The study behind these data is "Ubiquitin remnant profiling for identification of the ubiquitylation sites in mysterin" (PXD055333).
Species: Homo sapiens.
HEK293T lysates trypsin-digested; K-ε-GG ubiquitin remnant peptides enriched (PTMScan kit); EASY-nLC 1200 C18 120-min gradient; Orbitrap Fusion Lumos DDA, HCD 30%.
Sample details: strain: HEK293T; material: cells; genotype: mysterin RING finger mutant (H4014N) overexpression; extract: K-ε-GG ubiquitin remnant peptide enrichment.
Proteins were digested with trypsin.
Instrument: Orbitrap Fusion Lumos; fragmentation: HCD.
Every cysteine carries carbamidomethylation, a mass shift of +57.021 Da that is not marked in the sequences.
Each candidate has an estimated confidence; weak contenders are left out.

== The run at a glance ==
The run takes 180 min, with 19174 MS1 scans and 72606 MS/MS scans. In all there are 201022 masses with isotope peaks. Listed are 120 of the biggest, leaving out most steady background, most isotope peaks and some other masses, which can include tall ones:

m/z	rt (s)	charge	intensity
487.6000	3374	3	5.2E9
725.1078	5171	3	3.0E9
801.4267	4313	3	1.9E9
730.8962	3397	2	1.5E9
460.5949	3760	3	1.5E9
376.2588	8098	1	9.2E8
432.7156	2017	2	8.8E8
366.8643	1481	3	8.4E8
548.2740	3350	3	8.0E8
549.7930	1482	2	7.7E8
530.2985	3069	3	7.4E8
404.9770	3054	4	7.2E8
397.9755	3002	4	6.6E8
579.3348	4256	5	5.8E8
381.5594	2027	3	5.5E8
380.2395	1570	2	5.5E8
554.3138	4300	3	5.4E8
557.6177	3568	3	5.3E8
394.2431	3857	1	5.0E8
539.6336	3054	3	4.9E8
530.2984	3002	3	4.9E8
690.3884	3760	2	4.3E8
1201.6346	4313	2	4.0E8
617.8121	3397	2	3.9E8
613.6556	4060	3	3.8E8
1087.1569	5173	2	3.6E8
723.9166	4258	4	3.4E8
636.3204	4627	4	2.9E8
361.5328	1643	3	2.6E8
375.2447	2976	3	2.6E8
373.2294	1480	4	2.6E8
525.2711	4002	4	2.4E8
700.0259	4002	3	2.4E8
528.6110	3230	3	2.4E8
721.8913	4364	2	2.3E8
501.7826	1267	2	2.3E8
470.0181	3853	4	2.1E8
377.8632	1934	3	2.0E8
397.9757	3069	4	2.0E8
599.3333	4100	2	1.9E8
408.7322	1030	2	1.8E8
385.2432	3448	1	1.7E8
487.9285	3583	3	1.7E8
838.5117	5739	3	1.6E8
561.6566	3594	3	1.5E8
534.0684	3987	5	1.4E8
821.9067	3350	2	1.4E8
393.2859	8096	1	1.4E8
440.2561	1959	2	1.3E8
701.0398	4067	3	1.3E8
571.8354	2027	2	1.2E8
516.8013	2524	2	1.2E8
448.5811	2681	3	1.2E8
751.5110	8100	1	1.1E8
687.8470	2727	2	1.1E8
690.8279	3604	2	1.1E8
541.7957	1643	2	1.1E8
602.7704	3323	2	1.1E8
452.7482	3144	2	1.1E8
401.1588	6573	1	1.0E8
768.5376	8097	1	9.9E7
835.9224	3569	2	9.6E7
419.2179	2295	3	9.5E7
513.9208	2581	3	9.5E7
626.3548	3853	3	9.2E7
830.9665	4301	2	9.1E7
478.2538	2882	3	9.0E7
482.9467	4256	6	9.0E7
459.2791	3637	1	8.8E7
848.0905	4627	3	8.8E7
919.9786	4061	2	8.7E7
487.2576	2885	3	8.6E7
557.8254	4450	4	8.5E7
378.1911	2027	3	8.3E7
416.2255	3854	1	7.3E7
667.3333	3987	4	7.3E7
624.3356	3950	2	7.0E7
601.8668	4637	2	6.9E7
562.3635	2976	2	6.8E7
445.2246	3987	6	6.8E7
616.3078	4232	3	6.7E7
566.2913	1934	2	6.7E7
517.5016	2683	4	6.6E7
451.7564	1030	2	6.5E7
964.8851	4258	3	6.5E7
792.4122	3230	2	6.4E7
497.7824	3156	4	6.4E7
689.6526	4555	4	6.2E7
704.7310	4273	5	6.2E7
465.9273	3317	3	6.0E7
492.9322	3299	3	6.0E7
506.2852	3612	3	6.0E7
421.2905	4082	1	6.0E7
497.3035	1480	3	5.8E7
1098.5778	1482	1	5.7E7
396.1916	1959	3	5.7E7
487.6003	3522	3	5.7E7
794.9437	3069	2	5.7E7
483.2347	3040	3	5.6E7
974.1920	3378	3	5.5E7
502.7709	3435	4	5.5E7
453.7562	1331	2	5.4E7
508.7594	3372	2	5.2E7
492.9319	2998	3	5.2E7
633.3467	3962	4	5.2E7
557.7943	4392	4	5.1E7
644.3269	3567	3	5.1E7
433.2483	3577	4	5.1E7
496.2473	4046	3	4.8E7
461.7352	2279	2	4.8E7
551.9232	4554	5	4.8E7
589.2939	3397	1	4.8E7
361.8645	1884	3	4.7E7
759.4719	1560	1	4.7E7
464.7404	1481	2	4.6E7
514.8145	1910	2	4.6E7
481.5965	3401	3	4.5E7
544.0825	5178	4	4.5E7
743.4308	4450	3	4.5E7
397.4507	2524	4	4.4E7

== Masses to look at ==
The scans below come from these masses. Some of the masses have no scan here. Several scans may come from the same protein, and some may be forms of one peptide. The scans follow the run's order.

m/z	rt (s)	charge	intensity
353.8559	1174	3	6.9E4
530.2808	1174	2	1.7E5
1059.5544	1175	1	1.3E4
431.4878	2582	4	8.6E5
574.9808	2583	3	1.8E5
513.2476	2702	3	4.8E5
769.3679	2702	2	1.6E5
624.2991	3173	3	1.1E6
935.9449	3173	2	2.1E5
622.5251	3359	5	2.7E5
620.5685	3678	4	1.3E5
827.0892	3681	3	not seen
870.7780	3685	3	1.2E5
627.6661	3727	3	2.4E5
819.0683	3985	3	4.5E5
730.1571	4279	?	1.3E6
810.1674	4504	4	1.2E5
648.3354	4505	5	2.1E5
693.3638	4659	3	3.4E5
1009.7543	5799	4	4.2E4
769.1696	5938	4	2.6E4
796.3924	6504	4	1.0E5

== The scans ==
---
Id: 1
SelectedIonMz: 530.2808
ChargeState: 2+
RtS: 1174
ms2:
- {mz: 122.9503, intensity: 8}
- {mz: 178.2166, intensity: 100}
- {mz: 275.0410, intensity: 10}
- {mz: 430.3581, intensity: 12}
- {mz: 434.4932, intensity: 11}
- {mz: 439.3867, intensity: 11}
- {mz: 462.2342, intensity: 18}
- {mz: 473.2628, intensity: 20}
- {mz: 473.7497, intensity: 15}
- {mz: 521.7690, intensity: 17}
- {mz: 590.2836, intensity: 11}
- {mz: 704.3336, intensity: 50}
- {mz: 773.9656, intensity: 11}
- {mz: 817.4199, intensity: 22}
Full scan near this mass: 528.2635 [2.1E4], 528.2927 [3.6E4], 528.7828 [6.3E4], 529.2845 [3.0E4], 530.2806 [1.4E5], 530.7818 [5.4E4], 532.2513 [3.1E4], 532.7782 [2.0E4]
Match: K[+114.0429]LNQGTER
Estimated confidence: very strong
What each peak is: 462.2342 (y4), 521.7690 (parent-NH3++), 590.2836 (y5), 704.3336 (y6), 817.4199 (y7)

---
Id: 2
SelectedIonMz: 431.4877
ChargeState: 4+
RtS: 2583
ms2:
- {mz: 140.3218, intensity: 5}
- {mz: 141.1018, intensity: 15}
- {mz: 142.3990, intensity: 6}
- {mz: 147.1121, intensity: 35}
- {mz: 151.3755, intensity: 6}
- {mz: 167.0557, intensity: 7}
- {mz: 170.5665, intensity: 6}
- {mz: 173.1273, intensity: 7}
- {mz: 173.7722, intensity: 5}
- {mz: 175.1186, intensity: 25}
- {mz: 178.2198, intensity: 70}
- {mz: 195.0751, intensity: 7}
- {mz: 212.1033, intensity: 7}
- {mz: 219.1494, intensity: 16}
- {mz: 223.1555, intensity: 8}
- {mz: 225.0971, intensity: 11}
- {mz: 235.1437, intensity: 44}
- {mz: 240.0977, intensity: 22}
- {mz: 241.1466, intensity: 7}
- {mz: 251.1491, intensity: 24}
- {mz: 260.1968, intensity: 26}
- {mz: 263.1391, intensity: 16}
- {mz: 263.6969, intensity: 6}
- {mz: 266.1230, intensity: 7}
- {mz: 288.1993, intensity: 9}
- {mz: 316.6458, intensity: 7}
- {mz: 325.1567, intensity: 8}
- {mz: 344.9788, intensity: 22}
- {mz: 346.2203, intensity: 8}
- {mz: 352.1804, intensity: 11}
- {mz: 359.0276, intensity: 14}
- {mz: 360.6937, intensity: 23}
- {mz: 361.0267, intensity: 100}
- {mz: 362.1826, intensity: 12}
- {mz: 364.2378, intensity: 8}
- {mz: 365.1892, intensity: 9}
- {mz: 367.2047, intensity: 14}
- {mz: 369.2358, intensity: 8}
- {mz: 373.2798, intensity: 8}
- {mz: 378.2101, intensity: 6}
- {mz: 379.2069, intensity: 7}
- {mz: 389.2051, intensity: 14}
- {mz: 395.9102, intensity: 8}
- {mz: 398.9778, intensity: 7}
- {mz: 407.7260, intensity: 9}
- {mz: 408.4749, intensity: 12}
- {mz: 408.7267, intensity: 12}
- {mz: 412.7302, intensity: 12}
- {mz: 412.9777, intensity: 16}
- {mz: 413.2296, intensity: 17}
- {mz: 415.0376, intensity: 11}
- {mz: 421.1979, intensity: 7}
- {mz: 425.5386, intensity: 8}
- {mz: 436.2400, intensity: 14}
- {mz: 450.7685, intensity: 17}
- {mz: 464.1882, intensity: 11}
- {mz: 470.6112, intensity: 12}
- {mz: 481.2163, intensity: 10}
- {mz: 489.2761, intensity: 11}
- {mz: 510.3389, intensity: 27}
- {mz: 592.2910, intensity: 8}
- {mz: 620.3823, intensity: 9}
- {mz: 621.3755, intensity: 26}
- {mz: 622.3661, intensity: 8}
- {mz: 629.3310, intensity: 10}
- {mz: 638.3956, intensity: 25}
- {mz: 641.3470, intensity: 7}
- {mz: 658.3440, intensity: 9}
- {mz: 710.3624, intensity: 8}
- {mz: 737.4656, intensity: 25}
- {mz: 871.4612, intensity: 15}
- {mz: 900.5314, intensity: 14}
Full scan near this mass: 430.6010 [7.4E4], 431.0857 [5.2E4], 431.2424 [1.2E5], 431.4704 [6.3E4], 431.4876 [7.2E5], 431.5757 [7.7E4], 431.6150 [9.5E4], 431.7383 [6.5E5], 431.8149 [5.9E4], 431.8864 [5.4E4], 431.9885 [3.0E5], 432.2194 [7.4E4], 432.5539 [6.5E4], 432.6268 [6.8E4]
Match: EQSHK[+114.0429]VYVQHLLK
Estimated confidence: very strong
What each peak is: 147.1121 (y1), 240.0977 (b2-H2O), 260.1968 (y2), 369.2358 (y6++), 373.2798 (y3), 379.2069 (internal QHL), 450.7685 (y7++), 464.1882 (b4-H2O), 489.2761 (y11+++), 510.3389 (y4), 621.3755 (y9++), 638.3956 (y5), 737.4656 (y6), 900.5314 (y7)

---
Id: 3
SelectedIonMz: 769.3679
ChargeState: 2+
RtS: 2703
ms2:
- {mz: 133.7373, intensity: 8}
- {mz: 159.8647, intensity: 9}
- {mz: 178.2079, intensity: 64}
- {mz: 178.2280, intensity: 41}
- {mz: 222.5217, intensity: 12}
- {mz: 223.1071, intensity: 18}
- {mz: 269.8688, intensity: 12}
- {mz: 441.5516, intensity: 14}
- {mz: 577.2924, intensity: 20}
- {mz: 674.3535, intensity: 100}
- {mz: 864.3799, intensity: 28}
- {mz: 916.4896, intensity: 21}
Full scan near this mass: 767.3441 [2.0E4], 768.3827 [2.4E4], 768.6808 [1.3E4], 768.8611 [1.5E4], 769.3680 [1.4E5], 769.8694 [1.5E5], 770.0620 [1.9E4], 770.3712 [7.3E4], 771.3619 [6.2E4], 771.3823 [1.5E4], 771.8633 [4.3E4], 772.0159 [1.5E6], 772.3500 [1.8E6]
Match: SYENQK[+114.0429]PPFDAK
Estimated confidence: strong
What each peak is: 223.1071 (a2), 577.2924 (y5), 674.3535 (y6), 864.3799 (b6), 916.4896 (y7)

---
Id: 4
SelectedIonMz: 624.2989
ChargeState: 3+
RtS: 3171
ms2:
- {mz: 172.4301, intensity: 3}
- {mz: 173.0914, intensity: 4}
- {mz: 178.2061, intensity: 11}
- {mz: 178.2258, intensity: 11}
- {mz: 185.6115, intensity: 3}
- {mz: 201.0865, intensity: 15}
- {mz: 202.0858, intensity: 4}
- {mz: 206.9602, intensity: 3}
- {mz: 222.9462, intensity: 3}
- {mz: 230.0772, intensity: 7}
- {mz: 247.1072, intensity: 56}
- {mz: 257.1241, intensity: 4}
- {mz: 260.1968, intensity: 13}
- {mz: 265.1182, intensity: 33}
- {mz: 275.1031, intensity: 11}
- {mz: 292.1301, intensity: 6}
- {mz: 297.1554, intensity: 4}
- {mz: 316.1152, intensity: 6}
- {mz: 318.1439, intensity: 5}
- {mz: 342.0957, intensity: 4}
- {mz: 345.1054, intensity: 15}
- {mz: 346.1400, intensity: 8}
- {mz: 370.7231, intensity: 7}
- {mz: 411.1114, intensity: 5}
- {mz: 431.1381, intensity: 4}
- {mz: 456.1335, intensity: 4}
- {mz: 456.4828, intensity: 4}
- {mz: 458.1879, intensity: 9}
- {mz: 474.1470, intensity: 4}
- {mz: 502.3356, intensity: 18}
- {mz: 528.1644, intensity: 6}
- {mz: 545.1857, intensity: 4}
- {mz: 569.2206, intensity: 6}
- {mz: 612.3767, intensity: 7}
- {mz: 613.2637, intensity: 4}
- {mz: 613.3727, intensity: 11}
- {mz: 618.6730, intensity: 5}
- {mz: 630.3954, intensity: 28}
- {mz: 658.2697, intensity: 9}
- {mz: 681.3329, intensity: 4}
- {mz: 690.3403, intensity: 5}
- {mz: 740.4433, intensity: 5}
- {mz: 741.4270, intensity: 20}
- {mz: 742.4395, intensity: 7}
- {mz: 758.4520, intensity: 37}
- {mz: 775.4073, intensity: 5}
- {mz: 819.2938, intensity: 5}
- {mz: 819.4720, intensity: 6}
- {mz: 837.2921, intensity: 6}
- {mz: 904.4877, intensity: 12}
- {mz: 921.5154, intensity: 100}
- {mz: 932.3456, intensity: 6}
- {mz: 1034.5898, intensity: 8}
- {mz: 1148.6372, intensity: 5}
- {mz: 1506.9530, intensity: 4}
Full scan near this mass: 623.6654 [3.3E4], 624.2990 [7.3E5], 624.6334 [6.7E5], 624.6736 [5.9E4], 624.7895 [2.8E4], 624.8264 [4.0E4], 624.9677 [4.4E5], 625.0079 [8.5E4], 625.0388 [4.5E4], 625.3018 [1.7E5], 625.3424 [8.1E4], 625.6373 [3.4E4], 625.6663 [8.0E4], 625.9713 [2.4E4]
Match: EYAEDDNIYQQK[+114.0429]IK
Estimated confidence: very strong
What each peak is: 173.0914 (internal AE-CO), 201.0865 (internal AE), 230.0772 (internal DN), 257.1241 (internal QQ), 260.1968 (y2), 265.1182 (a2), 275.1031 (b2-H2O), 292.1301 (internal YQ), 316.1152 (internal AED), 345.1054 (internal DDN), 346.1400 (b3-H2O), 431.1381 (internal AEDD), 458.1879 (internal DDNI), 474.1470 (internal EDDN), 502.3356 (y3), 613.3727 (y4-NH3), 630.3954 (y4), 681.3329 (y10-NH3++), 741.4270 (y5-NH3), 758.4520 (y5), 837.2921 (b7), 904.4877 (y6-NH3), 921.5154 (y6), 1034.5898 (y7), 1148.6372 (y8)

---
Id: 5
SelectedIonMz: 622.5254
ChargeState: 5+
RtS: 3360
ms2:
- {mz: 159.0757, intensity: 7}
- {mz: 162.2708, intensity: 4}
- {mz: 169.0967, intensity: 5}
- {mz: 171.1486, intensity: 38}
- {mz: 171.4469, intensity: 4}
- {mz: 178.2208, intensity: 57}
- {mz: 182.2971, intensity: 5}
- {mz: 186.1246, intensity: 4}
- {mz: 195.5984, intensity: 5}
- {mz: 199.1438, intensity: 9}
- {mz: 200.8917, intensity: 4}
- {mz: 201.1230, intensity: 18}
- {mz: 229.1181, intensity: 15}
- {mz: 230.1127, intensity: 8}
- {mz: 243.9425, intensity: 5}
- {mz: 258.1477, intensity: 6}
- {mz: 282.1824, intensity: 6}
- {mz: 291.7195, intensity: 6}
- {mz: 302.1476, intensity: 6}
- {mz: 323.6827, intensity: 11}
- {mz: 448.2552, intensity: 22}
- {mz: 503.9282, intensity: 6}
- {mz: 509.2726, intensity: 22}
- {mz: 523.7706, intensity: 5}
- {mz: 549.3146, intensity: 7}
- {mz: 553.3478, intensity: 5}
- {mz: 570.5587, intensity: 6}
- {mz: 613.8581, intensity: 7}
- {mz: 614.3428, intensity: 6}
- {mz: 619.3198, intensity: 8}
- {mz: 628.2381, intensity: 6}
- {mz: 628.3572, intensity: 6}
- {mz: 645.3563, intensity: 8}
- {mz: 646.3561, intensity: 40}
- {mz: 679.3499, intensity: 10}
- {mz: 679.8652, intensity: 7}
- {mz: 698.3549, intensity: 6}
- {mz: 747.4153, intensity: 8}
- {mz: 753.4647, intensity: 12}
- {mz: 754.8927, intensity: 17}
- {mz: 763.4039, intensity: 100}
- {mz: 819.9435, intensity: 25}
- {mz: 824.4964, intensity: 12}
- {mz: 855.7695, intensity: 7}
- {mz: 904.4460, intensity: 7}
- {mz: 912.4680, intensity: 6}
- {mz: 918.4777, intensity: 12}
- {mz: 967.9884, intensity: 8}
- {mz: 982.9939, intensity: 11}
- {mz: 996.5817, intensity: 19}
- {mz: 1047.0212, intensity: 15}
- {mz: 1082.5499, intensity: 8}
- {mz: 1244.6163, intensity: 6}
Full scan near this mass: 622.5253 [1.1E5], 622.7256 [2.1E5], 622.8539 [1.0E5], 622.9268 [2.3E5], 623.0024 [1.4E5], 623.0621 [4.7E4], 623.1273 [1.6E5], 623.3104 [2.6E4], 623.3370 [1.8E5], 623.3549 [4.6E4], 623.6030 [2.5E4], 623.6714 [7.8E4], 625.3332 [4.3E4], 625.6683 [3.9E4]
Match: not identified

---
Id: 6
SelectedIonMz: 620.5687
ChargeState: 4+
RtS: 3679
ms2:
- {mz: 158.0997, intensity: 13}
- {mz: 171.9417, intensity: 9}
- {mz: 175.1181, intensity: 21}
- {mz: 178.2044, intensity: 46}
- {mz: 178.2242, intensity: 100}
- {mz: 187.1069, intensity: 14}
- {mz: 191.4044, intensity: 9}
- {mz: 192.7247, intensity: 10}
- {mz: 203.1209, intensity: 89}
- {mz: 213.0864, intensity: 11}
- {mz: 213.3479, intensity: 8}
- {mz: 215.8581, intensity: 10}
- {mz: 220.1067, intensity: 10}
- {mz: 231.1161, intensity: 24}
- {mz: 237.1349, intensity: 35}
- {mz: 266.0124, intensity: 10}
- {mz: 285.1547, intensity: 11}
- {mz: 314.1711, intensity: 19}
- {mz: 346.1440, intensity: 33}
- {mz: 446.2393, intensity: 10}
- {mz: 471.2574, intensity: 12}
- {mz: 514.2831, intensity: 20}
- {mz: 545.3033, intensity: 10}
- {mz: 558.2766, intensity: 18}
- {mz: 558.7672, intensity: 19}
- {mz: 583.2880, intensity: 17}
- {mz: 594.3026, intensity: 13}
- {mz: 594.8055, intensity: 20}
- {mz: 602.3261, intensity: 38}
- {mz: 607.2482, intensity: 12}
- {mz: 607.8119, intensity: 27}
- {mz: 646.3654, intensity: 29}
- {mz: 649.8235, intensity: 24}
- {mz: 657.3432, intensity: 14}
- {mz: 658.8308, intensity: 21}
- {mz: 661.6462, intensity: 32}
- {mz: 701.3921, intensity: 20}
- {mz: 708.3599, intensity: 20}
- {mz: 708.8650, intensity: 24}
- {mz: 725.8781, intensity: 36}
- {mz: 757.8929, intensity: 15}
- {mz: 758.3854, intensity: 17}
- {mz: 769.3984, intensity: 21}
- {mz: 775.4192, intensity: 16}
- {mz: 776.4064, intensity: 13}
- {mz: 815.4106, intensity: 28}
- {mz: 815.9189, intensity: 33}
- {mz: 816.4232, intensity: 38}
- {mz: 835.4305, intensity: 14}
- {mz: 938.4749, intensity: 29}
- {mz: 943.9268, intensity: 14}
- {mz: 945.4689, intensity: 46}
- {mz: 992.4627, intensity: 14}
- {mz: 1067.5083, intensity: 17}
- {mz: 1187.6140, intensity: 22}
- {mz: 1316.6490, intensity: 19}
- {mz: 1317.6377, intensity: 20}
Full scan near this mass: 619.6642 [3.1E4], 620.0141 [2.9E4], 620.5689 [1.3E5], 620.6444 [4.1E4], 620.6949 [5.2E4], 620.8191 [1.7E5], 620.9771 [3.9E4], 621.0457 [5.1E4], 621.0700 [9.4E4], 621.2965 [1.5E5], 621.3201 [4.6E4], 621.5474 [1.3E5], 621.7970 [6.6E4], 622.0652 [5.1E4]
Match: VHPNSVHICAVVVEYETK[+114.0429]AGR
Estimated confidence: strong
What each peak is: 175.1181 (y1), 237.1349 (b2), 558.2766 (b10++), 607.8119 (b11++), 646.3654 (y5), 657.3432 (b12++), 758.3854 (y6-NH3), 775.4192 (y6), 938.4749 (y7), 1067.5083 (y8)

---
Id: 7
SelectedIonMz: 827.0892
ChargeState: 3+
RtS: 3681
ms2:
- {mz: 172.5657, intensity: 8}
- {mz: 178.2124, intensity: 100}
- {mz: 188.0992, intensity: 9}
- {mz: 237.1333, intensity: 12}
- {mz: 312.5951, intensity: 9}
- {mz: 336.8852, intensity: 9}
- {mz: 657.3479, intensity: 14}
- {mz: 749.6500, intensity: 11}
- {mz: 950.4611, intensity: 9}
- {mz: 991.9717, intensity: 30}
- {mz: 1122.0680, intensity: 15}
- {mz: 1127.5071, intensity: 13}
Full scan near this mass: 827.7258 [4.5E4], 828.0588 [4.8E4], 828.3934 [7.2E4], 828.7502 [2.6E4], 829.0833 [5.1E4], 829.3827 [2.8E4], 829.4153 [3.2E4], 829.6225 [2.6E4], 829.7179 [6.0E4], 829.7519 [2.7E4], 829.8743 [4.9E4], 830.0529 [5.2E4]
Match: VHPNSVHICAVVVEYETK[+114.0429]AGR
Estimated confidence: weak
What each peak is: 237.1333 (b2), 657.3479 (b12++), 1122.0680 (y19++)

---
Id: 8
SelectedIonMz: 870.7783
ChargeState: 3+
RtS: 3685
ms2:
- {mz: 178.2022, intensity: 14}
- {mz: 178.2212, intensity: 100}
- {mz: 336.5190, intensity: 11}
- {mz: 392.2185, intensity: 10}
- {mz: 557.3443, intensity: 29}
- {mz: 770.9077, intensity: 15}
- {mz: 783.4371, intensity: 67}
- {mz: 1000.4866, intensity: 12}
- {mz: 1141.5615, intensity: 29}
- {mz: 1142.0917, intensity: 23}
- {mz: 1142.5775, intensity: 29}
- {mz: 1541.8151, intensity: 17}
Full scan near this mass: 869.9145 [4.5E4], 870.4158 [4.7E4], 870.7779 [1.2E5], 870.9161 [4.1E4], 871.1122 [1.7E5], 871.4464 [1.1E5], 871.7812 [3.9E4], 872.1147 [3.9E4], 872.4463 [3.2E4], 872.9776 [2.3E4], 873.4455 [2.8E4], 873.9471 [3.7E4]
Match: LSQPGQLMSQPSTASNSLPEPAK[+114.0429]K
Estimated confidence: weak
Next best: LSQPGQLMSQPSTASNSLPEPAKK[+114.0429] [very weak]
Localization is not certain.
What each peak is (best match): 392.2185 (y6++), 557.3443 (y4), 770.9077 (y14++), 783.4371 (y6), 1141.5615 (y21++)

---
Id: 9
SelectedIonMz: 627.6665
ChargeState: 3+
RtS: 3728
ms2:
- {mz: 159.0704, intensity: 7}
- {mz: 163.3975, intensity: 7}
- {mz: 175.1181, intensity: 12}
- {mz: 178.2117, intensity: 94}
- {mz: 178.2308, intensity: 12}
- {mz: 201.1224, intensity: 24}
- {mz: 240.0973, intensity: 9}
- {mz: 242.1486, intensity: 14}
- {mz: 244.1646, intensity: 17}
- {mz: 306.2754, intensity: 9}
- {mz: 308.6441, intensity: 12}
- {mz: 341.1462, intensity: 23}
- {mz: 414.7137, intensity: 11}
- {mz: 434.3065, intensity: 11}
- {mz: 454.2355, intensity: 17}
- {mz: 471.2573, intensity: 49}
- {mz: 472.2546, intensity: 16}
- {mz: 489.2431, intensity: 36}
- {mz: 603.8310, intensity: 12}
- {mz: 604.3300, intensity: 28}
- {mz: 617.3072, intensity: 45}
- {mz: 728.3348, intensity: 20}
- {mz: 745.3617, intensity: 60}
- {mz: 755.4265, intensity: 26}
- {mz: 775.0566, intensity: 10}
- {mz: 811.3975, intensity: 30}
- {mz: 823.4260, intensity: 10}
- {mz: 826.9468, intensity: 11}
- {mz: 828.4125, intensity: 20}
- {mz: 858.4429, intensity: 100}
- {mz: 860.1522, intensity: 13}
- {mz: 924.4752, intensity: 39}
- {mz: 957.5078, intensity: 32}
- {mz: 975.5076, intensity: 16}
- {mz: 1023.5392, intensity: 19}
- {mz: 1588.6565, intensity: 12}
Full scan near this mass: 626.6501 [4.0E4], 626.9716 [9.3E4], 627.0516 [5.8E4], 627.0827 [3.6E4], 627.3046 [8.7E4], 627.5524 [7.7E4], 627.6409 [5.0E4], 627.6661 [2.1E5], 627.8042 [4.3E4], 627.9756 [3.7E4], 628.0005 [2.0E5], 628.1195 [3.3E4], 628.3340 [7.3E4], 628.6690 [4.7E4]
Match: DLK[+114.0429]PENIVLQQGEQR
Estimated confidence: very strong
What each peak is: 175.1181 (y1), 201.1224 (a2), 242.1486 (internal LQ), 341.1462 (internal PEN), 454.2355 (b3-NH3), 471.2573 (b3), 489.2431 (y4), 617.3072 (y5), 728.3348 (y6-NH3), 745.3617 (y6), 811.3975 (b6), 826.9468 (y13++), 858.4429 (y7), 924.4752 (b7), 957.5078 (y8), 1023.5392 (b8)

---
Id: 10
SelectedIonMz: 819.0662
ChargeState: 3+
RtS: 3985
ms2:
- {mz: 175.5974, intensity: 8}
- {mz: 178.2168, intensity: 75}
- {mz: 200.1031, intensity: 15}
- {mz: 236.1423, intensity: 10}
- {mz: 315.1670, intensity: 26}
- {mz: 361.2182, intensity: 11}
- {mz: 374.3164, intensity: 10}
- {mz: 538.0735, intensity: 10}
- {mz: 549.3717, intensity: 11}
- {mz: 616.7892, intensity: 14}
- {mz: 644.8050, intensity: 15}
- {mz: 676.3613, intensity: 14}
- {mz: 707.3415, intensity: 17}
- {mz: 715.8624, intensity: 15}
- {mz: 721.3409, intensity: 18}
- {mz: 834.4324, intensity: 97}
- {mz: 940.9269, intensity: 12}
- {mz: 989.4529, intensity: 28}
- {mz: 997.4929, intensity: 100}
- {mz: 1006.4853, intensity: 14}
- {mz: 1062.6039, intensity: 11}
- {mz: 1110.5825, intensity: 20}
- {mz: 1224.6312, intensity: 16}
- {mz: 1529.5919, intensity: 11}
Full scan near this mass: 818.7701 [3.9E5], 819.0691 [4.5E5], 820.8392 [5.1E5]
Match: FIEHGEFEK[+114.0429]NLYGTSIDSVR
Estimated confidence: strong
What each peak is: 361.2182 (y3), 676.3613 (y6), 721.3409 (b11-NH3++), 834.4324 (y8), 989.4529 (b8), 997.4929 (y9), 1110.5825 (y10), 1224.6312 (y11)

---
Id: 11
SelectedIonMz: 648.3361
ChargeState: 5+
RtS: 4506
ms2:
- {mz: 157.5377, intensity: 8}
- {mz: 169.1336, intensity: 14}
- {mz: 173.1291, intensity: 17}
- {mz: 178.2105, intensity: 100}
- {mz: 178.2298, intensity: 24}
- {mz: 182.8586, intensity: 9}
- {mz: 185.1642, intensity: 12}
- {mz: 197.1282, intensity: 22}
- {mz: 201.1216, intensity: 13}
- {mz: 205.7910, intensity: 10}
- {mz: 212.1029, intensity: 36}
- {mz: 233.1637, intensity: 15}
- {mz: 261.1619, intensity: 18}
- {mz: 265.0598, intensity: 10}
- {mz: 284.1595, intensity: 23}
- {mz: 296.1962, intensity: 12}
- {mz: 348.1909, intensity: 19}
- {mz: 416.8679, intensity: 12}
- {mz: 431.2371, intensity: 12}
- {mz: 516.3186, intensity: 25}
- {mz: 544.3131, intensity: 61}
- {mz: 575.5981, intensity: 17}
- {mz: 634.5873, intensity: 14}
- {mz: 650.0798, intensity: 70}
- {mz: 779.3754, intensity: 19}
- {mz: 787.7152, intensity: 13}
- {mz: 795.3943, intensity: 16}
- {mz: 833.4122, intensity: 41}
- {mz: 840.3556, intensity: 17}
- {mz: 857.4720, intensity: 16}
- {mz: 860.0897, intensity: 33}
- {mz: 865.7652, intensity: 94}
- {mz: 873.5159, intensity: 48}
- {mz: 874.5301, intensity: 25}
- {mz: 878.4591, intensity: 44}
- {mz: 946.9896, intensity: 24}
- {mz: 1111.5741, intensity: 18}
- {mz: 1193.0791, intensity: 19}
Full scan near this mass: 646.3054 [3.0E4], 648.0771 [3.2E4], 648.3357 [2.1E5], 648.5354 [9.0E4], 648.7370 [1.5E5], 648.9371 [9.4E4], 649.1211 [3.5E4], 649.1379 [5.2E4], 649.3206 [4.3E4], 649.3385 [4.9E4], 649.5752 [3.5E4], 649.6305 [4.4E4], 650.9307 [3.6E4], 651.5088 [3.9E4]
Match: FLSPVVPNYDNVHPNYHK[+114.0429]EPFLQQLK
Estimated confidence: strong
What each peak is: 169.1336 (internal PV-CO), 173.1291 (internal LS-CO), 197.1282 (internal PV), 201.1216 (internal LS), 212.1029 (internal PN), 233.1637 (a2), 261.1619 (b2), 284.1595 (internal SPV), 296.1962 (internal PVV), 348.1909 (b3), 516.3186 (y4), 544.3131 (b5), 795.3943 (y18+++), 833.4122 (y19+++), 865.7652 (y20+++), 873.5159 (y7), 878.4591 (y13++), 946.9896 (y14++)

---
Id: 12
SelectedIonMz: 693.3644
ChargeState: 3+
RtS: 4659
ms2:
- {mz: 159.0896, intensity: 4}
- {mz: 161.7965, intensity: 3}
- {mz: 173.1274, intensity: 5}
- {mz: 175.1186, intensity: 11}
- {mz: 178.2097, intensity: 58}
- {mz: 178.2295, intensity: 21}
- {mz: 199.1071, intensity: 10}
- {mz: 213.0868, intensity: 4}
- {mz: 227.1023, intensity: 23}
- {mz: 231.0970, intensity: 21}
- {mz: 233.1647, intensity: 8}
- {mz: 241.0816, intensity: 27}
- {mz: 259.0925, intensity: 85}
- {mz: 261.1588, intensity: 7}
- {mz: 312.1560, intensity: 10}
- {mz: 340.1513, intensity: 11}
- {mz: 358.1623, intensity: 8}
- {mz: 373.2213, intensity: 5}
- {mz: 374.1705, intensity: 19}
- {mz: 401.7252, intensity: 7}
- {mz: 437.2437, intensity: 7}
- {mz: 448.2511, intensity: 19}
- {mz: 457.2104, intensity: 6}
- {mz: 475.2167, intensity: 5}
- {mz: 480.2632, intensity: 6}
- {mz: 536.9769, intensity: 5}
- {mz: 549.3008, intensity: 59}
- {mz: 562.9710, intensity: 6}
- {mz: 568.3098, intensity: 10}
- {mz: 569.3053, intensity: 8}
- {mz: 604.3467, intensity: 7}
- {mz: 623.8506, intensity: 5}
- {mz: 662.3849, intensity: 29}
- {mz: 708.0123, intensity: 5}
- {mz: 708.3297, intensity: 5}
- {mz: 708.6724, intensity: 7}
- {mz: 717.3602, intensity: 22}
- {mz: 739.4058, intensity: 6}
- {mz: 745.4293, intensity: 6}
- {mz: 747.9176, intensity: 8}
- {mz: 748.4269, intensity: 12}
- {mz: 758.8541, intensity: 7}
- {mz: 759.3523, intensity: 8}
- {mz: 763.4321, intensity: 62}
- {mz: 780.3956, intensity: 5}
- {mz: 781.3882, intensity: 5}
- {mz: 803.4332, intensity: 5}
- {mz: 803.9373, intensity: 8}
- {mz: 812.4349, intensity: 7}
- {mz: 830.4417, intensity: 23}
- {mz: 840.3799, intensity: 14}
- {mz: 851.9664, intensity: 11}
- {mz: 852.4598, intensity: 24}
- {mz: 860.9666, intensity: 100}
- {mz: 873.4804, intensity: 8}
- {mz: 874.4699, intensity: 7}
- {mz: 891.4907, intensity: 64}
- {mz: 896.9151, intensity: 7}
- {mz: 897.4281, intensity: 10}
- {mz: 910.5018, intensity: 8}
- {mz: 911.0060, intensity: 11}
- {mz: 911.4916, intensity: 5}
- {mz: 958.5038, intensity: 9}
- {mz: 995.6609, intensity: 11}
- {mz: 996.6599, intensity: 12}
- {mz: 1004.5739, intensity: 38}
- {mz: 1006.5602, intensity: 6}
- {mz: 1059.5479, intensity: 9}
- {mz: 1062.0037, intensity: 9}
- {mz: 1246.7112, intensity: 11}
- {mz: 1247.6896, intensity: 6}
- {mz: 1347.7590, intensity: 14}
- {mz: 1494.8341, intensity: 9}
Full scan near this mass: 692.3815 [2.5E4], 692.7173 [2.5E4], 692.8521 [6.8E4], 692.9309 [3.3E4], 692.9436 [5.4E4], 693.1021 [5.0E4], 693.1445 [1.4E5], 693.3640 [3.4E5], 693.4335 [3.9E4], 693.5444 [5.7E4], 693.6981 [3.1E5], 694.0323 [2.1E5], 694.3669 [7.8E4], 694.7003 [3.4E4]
Match: EEVPEFTK[+114.0429]IQTLTSSVR
Estimated confidence: very strong
What each peak is: 175.1186 (y1), 199.1071 (internal PE-CO), 227.1023 (internal PE), 231.0970 (a2), 241.0816 (b2-H2O), 259.0925 (b2), 340.1513 (b3-H2O), 358.1623 (b3), 374.1705 (internal PEF), 437.2437 (y8-H2O++), 448.2511 (y4), 475.2167 (internal PEFT), 549.3008 (y5), 604.3467 (internal FTK[+114.0429]I), 662.3849 (y6), 717.3602 (internal PEFTK[+114.0429]), 739.4058 (y12-NH3++), 747.9176 (y12++), 763.4321 (y7), 803.4332 (y13-H2O++), 803.9373 (y13-H2O++ isotope), 812.4349 (y13++), 830.4417 (internal PEFTK[+114.0429]I), 851.9664 (y14-H2O++), 852.4598 (y14-NH3++), 860.9666 (y14++), 873.4804 (y8-H2O), 874.4699 (y8-NH3), 891.4907 (y8), 910.5018 (y15++), 911.0060 (y15++ isotope), 1004.5739 (y9), 1246.7112 (y10), 1347.7590 (y11), 1494.8341 (y12)

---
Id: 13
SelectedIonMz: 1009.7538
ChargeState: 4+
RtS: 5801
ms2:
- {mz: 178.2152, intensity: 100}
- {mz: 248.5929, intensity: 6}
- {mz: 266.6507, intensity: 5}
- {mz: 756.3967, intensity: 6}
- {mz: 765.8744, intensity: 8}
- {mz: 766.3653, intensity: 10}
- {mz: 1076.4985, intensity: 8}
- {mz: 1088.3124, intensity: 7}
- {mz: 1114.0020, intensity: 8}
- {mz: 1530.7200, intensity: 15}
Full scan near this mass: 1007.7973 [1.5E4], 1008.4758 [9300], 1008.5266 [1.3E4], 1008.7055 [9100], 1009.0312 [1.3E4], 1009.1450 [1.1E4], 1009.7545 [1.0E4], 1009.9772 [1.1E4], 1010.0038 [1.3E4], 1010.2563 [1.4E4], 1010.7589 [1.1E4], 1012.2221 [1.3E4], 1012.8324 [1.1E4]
Match: IQQDTGIPEEDQELLQEAGLALIPDK[+114.0429]PATQCISDGK as its M+1 isotope
Estimated confidence: weak
What each peak is: 756.3967 (b7), 765.8744 (y13++), 1076.4985 (y10), 1530.7200 (y13)

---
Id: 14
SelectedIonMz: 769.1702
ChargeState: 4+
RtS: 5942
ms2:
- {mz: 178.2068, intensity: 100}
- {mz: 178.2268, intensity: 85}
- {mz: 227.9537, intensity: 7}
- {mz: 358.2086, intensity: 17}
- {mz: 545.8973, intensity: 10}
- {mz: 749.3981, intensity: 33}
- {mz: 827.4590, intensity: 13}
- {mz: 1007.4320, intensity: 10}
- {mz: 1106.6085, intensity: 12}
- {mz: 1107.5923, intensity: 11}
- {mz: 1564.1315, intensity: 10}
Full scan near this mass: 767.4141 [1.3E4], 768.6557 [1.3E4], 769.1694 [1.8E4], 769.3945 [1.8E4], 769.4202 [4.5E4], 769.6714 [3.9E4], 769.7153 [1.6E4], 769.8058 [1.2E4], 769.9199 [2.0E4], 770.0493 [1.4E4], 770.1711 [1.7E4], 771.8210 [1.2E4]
Match: LPFK[+114.0429]ATTPVIM[+15.9949]VGPGTGVAPFIGFIQER
Estimated confidence: weak
What each peak is: 358.2086 (b3), 749.3981 (y6), 1106.6085 (y9)

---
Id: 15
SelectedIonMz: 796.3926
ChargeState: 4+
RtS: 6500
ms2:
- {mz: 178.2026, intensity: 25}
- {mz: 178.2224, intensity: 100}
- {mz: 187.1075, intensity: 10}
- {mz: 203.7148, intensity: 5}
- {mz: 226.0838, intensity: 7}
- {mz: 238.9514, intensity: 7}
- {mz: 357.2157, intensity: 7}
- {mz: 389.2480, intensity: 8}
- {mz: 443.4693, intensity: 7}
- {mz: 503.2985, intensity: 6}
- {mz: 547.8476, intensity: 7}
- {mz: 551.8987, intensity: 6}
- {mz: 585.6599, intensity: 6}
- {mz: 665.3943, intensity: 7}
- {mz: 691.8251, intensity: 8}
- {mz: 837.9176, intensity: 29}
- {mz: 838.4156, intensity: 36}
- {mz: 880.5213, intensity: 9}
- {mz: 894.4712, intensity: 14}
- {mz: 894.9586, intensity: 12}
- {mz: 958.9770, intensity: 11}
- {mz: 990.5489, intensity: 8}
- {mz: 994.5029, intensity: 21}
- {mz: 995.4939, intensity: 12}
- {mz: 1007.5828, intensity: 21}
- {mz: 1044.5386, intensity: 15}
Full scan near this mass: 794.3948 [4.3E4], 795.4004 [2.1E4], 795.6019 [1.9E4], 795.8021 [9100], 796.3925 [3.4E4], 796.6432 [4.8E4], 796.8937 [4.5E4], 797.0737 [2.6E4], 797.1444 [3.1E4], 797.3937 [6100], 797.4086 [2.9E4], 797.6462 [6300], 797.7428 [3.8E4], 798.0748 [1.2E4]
Match: DVQNTFYDIVAELGAMEHAQAVDYIK[+114.0429]K
Estimated confidence: weak
Next best: DVQNTFYDIVAELGAMEHAQAVDYIKK[+114.0429] [very weak]
Localization is not certain.
What each peak is (best match): 187.1075 (a2), 389.2480 (y2), 665.3943 (y4), 837.9176 (y14++), 838.4156 (y14++ isotope), 894.4712 (y15++), 958.9770 (y16++), 994.5029 (y17++)

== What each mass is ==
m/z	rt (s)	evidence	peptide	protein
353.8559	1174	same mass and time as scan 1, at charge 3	K[+114.0429]LNQGTER	POR
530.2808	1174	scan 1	K[+114.0429]LNQGTER	POR
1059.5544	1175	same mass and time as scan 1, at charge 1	K[+114.0429]LNQGTER	POR
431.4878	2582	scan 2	EQSHK[+114.0429]VYVQHLLK	POR
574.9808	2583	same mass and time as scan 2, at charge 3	EQSHK[+114.0429]VYVQHLLK	POR
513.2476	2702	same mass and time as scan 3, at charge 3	SYENQK[+114.0429]PPFDAK	POR
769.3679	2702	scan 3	SYENQK[+114.0429]PPFDAK	POR
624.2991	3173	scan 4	EYAEDDNIYQQK[+114.0429]IK	OTUB1
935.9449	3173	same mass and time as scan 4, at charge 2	EYAEDDNIYQQK[+114.0429]IK	OTUB1
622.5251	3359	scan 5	unassigned	-
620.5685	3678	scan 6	VHPNSVHICAVVVEYETK[+114.0429]AGR	POR
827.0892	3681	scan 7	VHPNSVHICAVVVEYETK[+114.0429]AGR (uncertain)	POR, if the peptide is right
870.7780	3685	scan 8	LSQPGQLMSQPSTASNSLPEPAK[+114.0429]K (only a guess)	IKBKB, if the peptide is right
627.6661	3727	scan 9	DLK[+114.0429]PENIVLQQGEQR	IKBKB
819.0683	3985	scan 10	FIEHGEFEK[+114.0429]NLYGTSIDSVR	PALS1
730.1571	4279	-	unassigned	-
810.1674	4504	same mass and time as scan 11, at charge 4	FLSPVVPNYDNVHPNYHK[+114.0429]EPFLQQLK	EIF3L
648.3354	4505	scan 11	FLSPVVPNYDNVHPNYHK[+114.0429]EPFLQQLK	EIF3L
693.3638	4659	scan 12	EEVPEFTK[+114.0429]IQTLTSSVR	POR
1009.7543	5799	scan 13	IQQDTGIPEEDQELLQEAGLALIPDK[+114.0429]PATQCISDGK as its M+1 isotope (uncertain)	IKBKB, if the peptide is right
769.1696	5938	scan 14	LPFK[+114.0429]ATTPVIM[+15.9949]VGPGTGVAPFIGFIQER (uncertain)	POR, if the peptide is right
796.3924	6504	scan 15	DVQNTFYDIVAELGAMEHAQAVDYIK[+114.0429]K (uncertain)	POR, if the peptide is right

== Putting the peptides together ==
- Scans 1, 2, 3, 6 and 12: 5 peptides of NADPH--cytochrome P450 reductase (POR, P16435). These scans cover residues 49-65, 268-279, 291-298, 464-484 and 598-610 of its 677 residues. Scans 7, 14 and 15 may belong here too.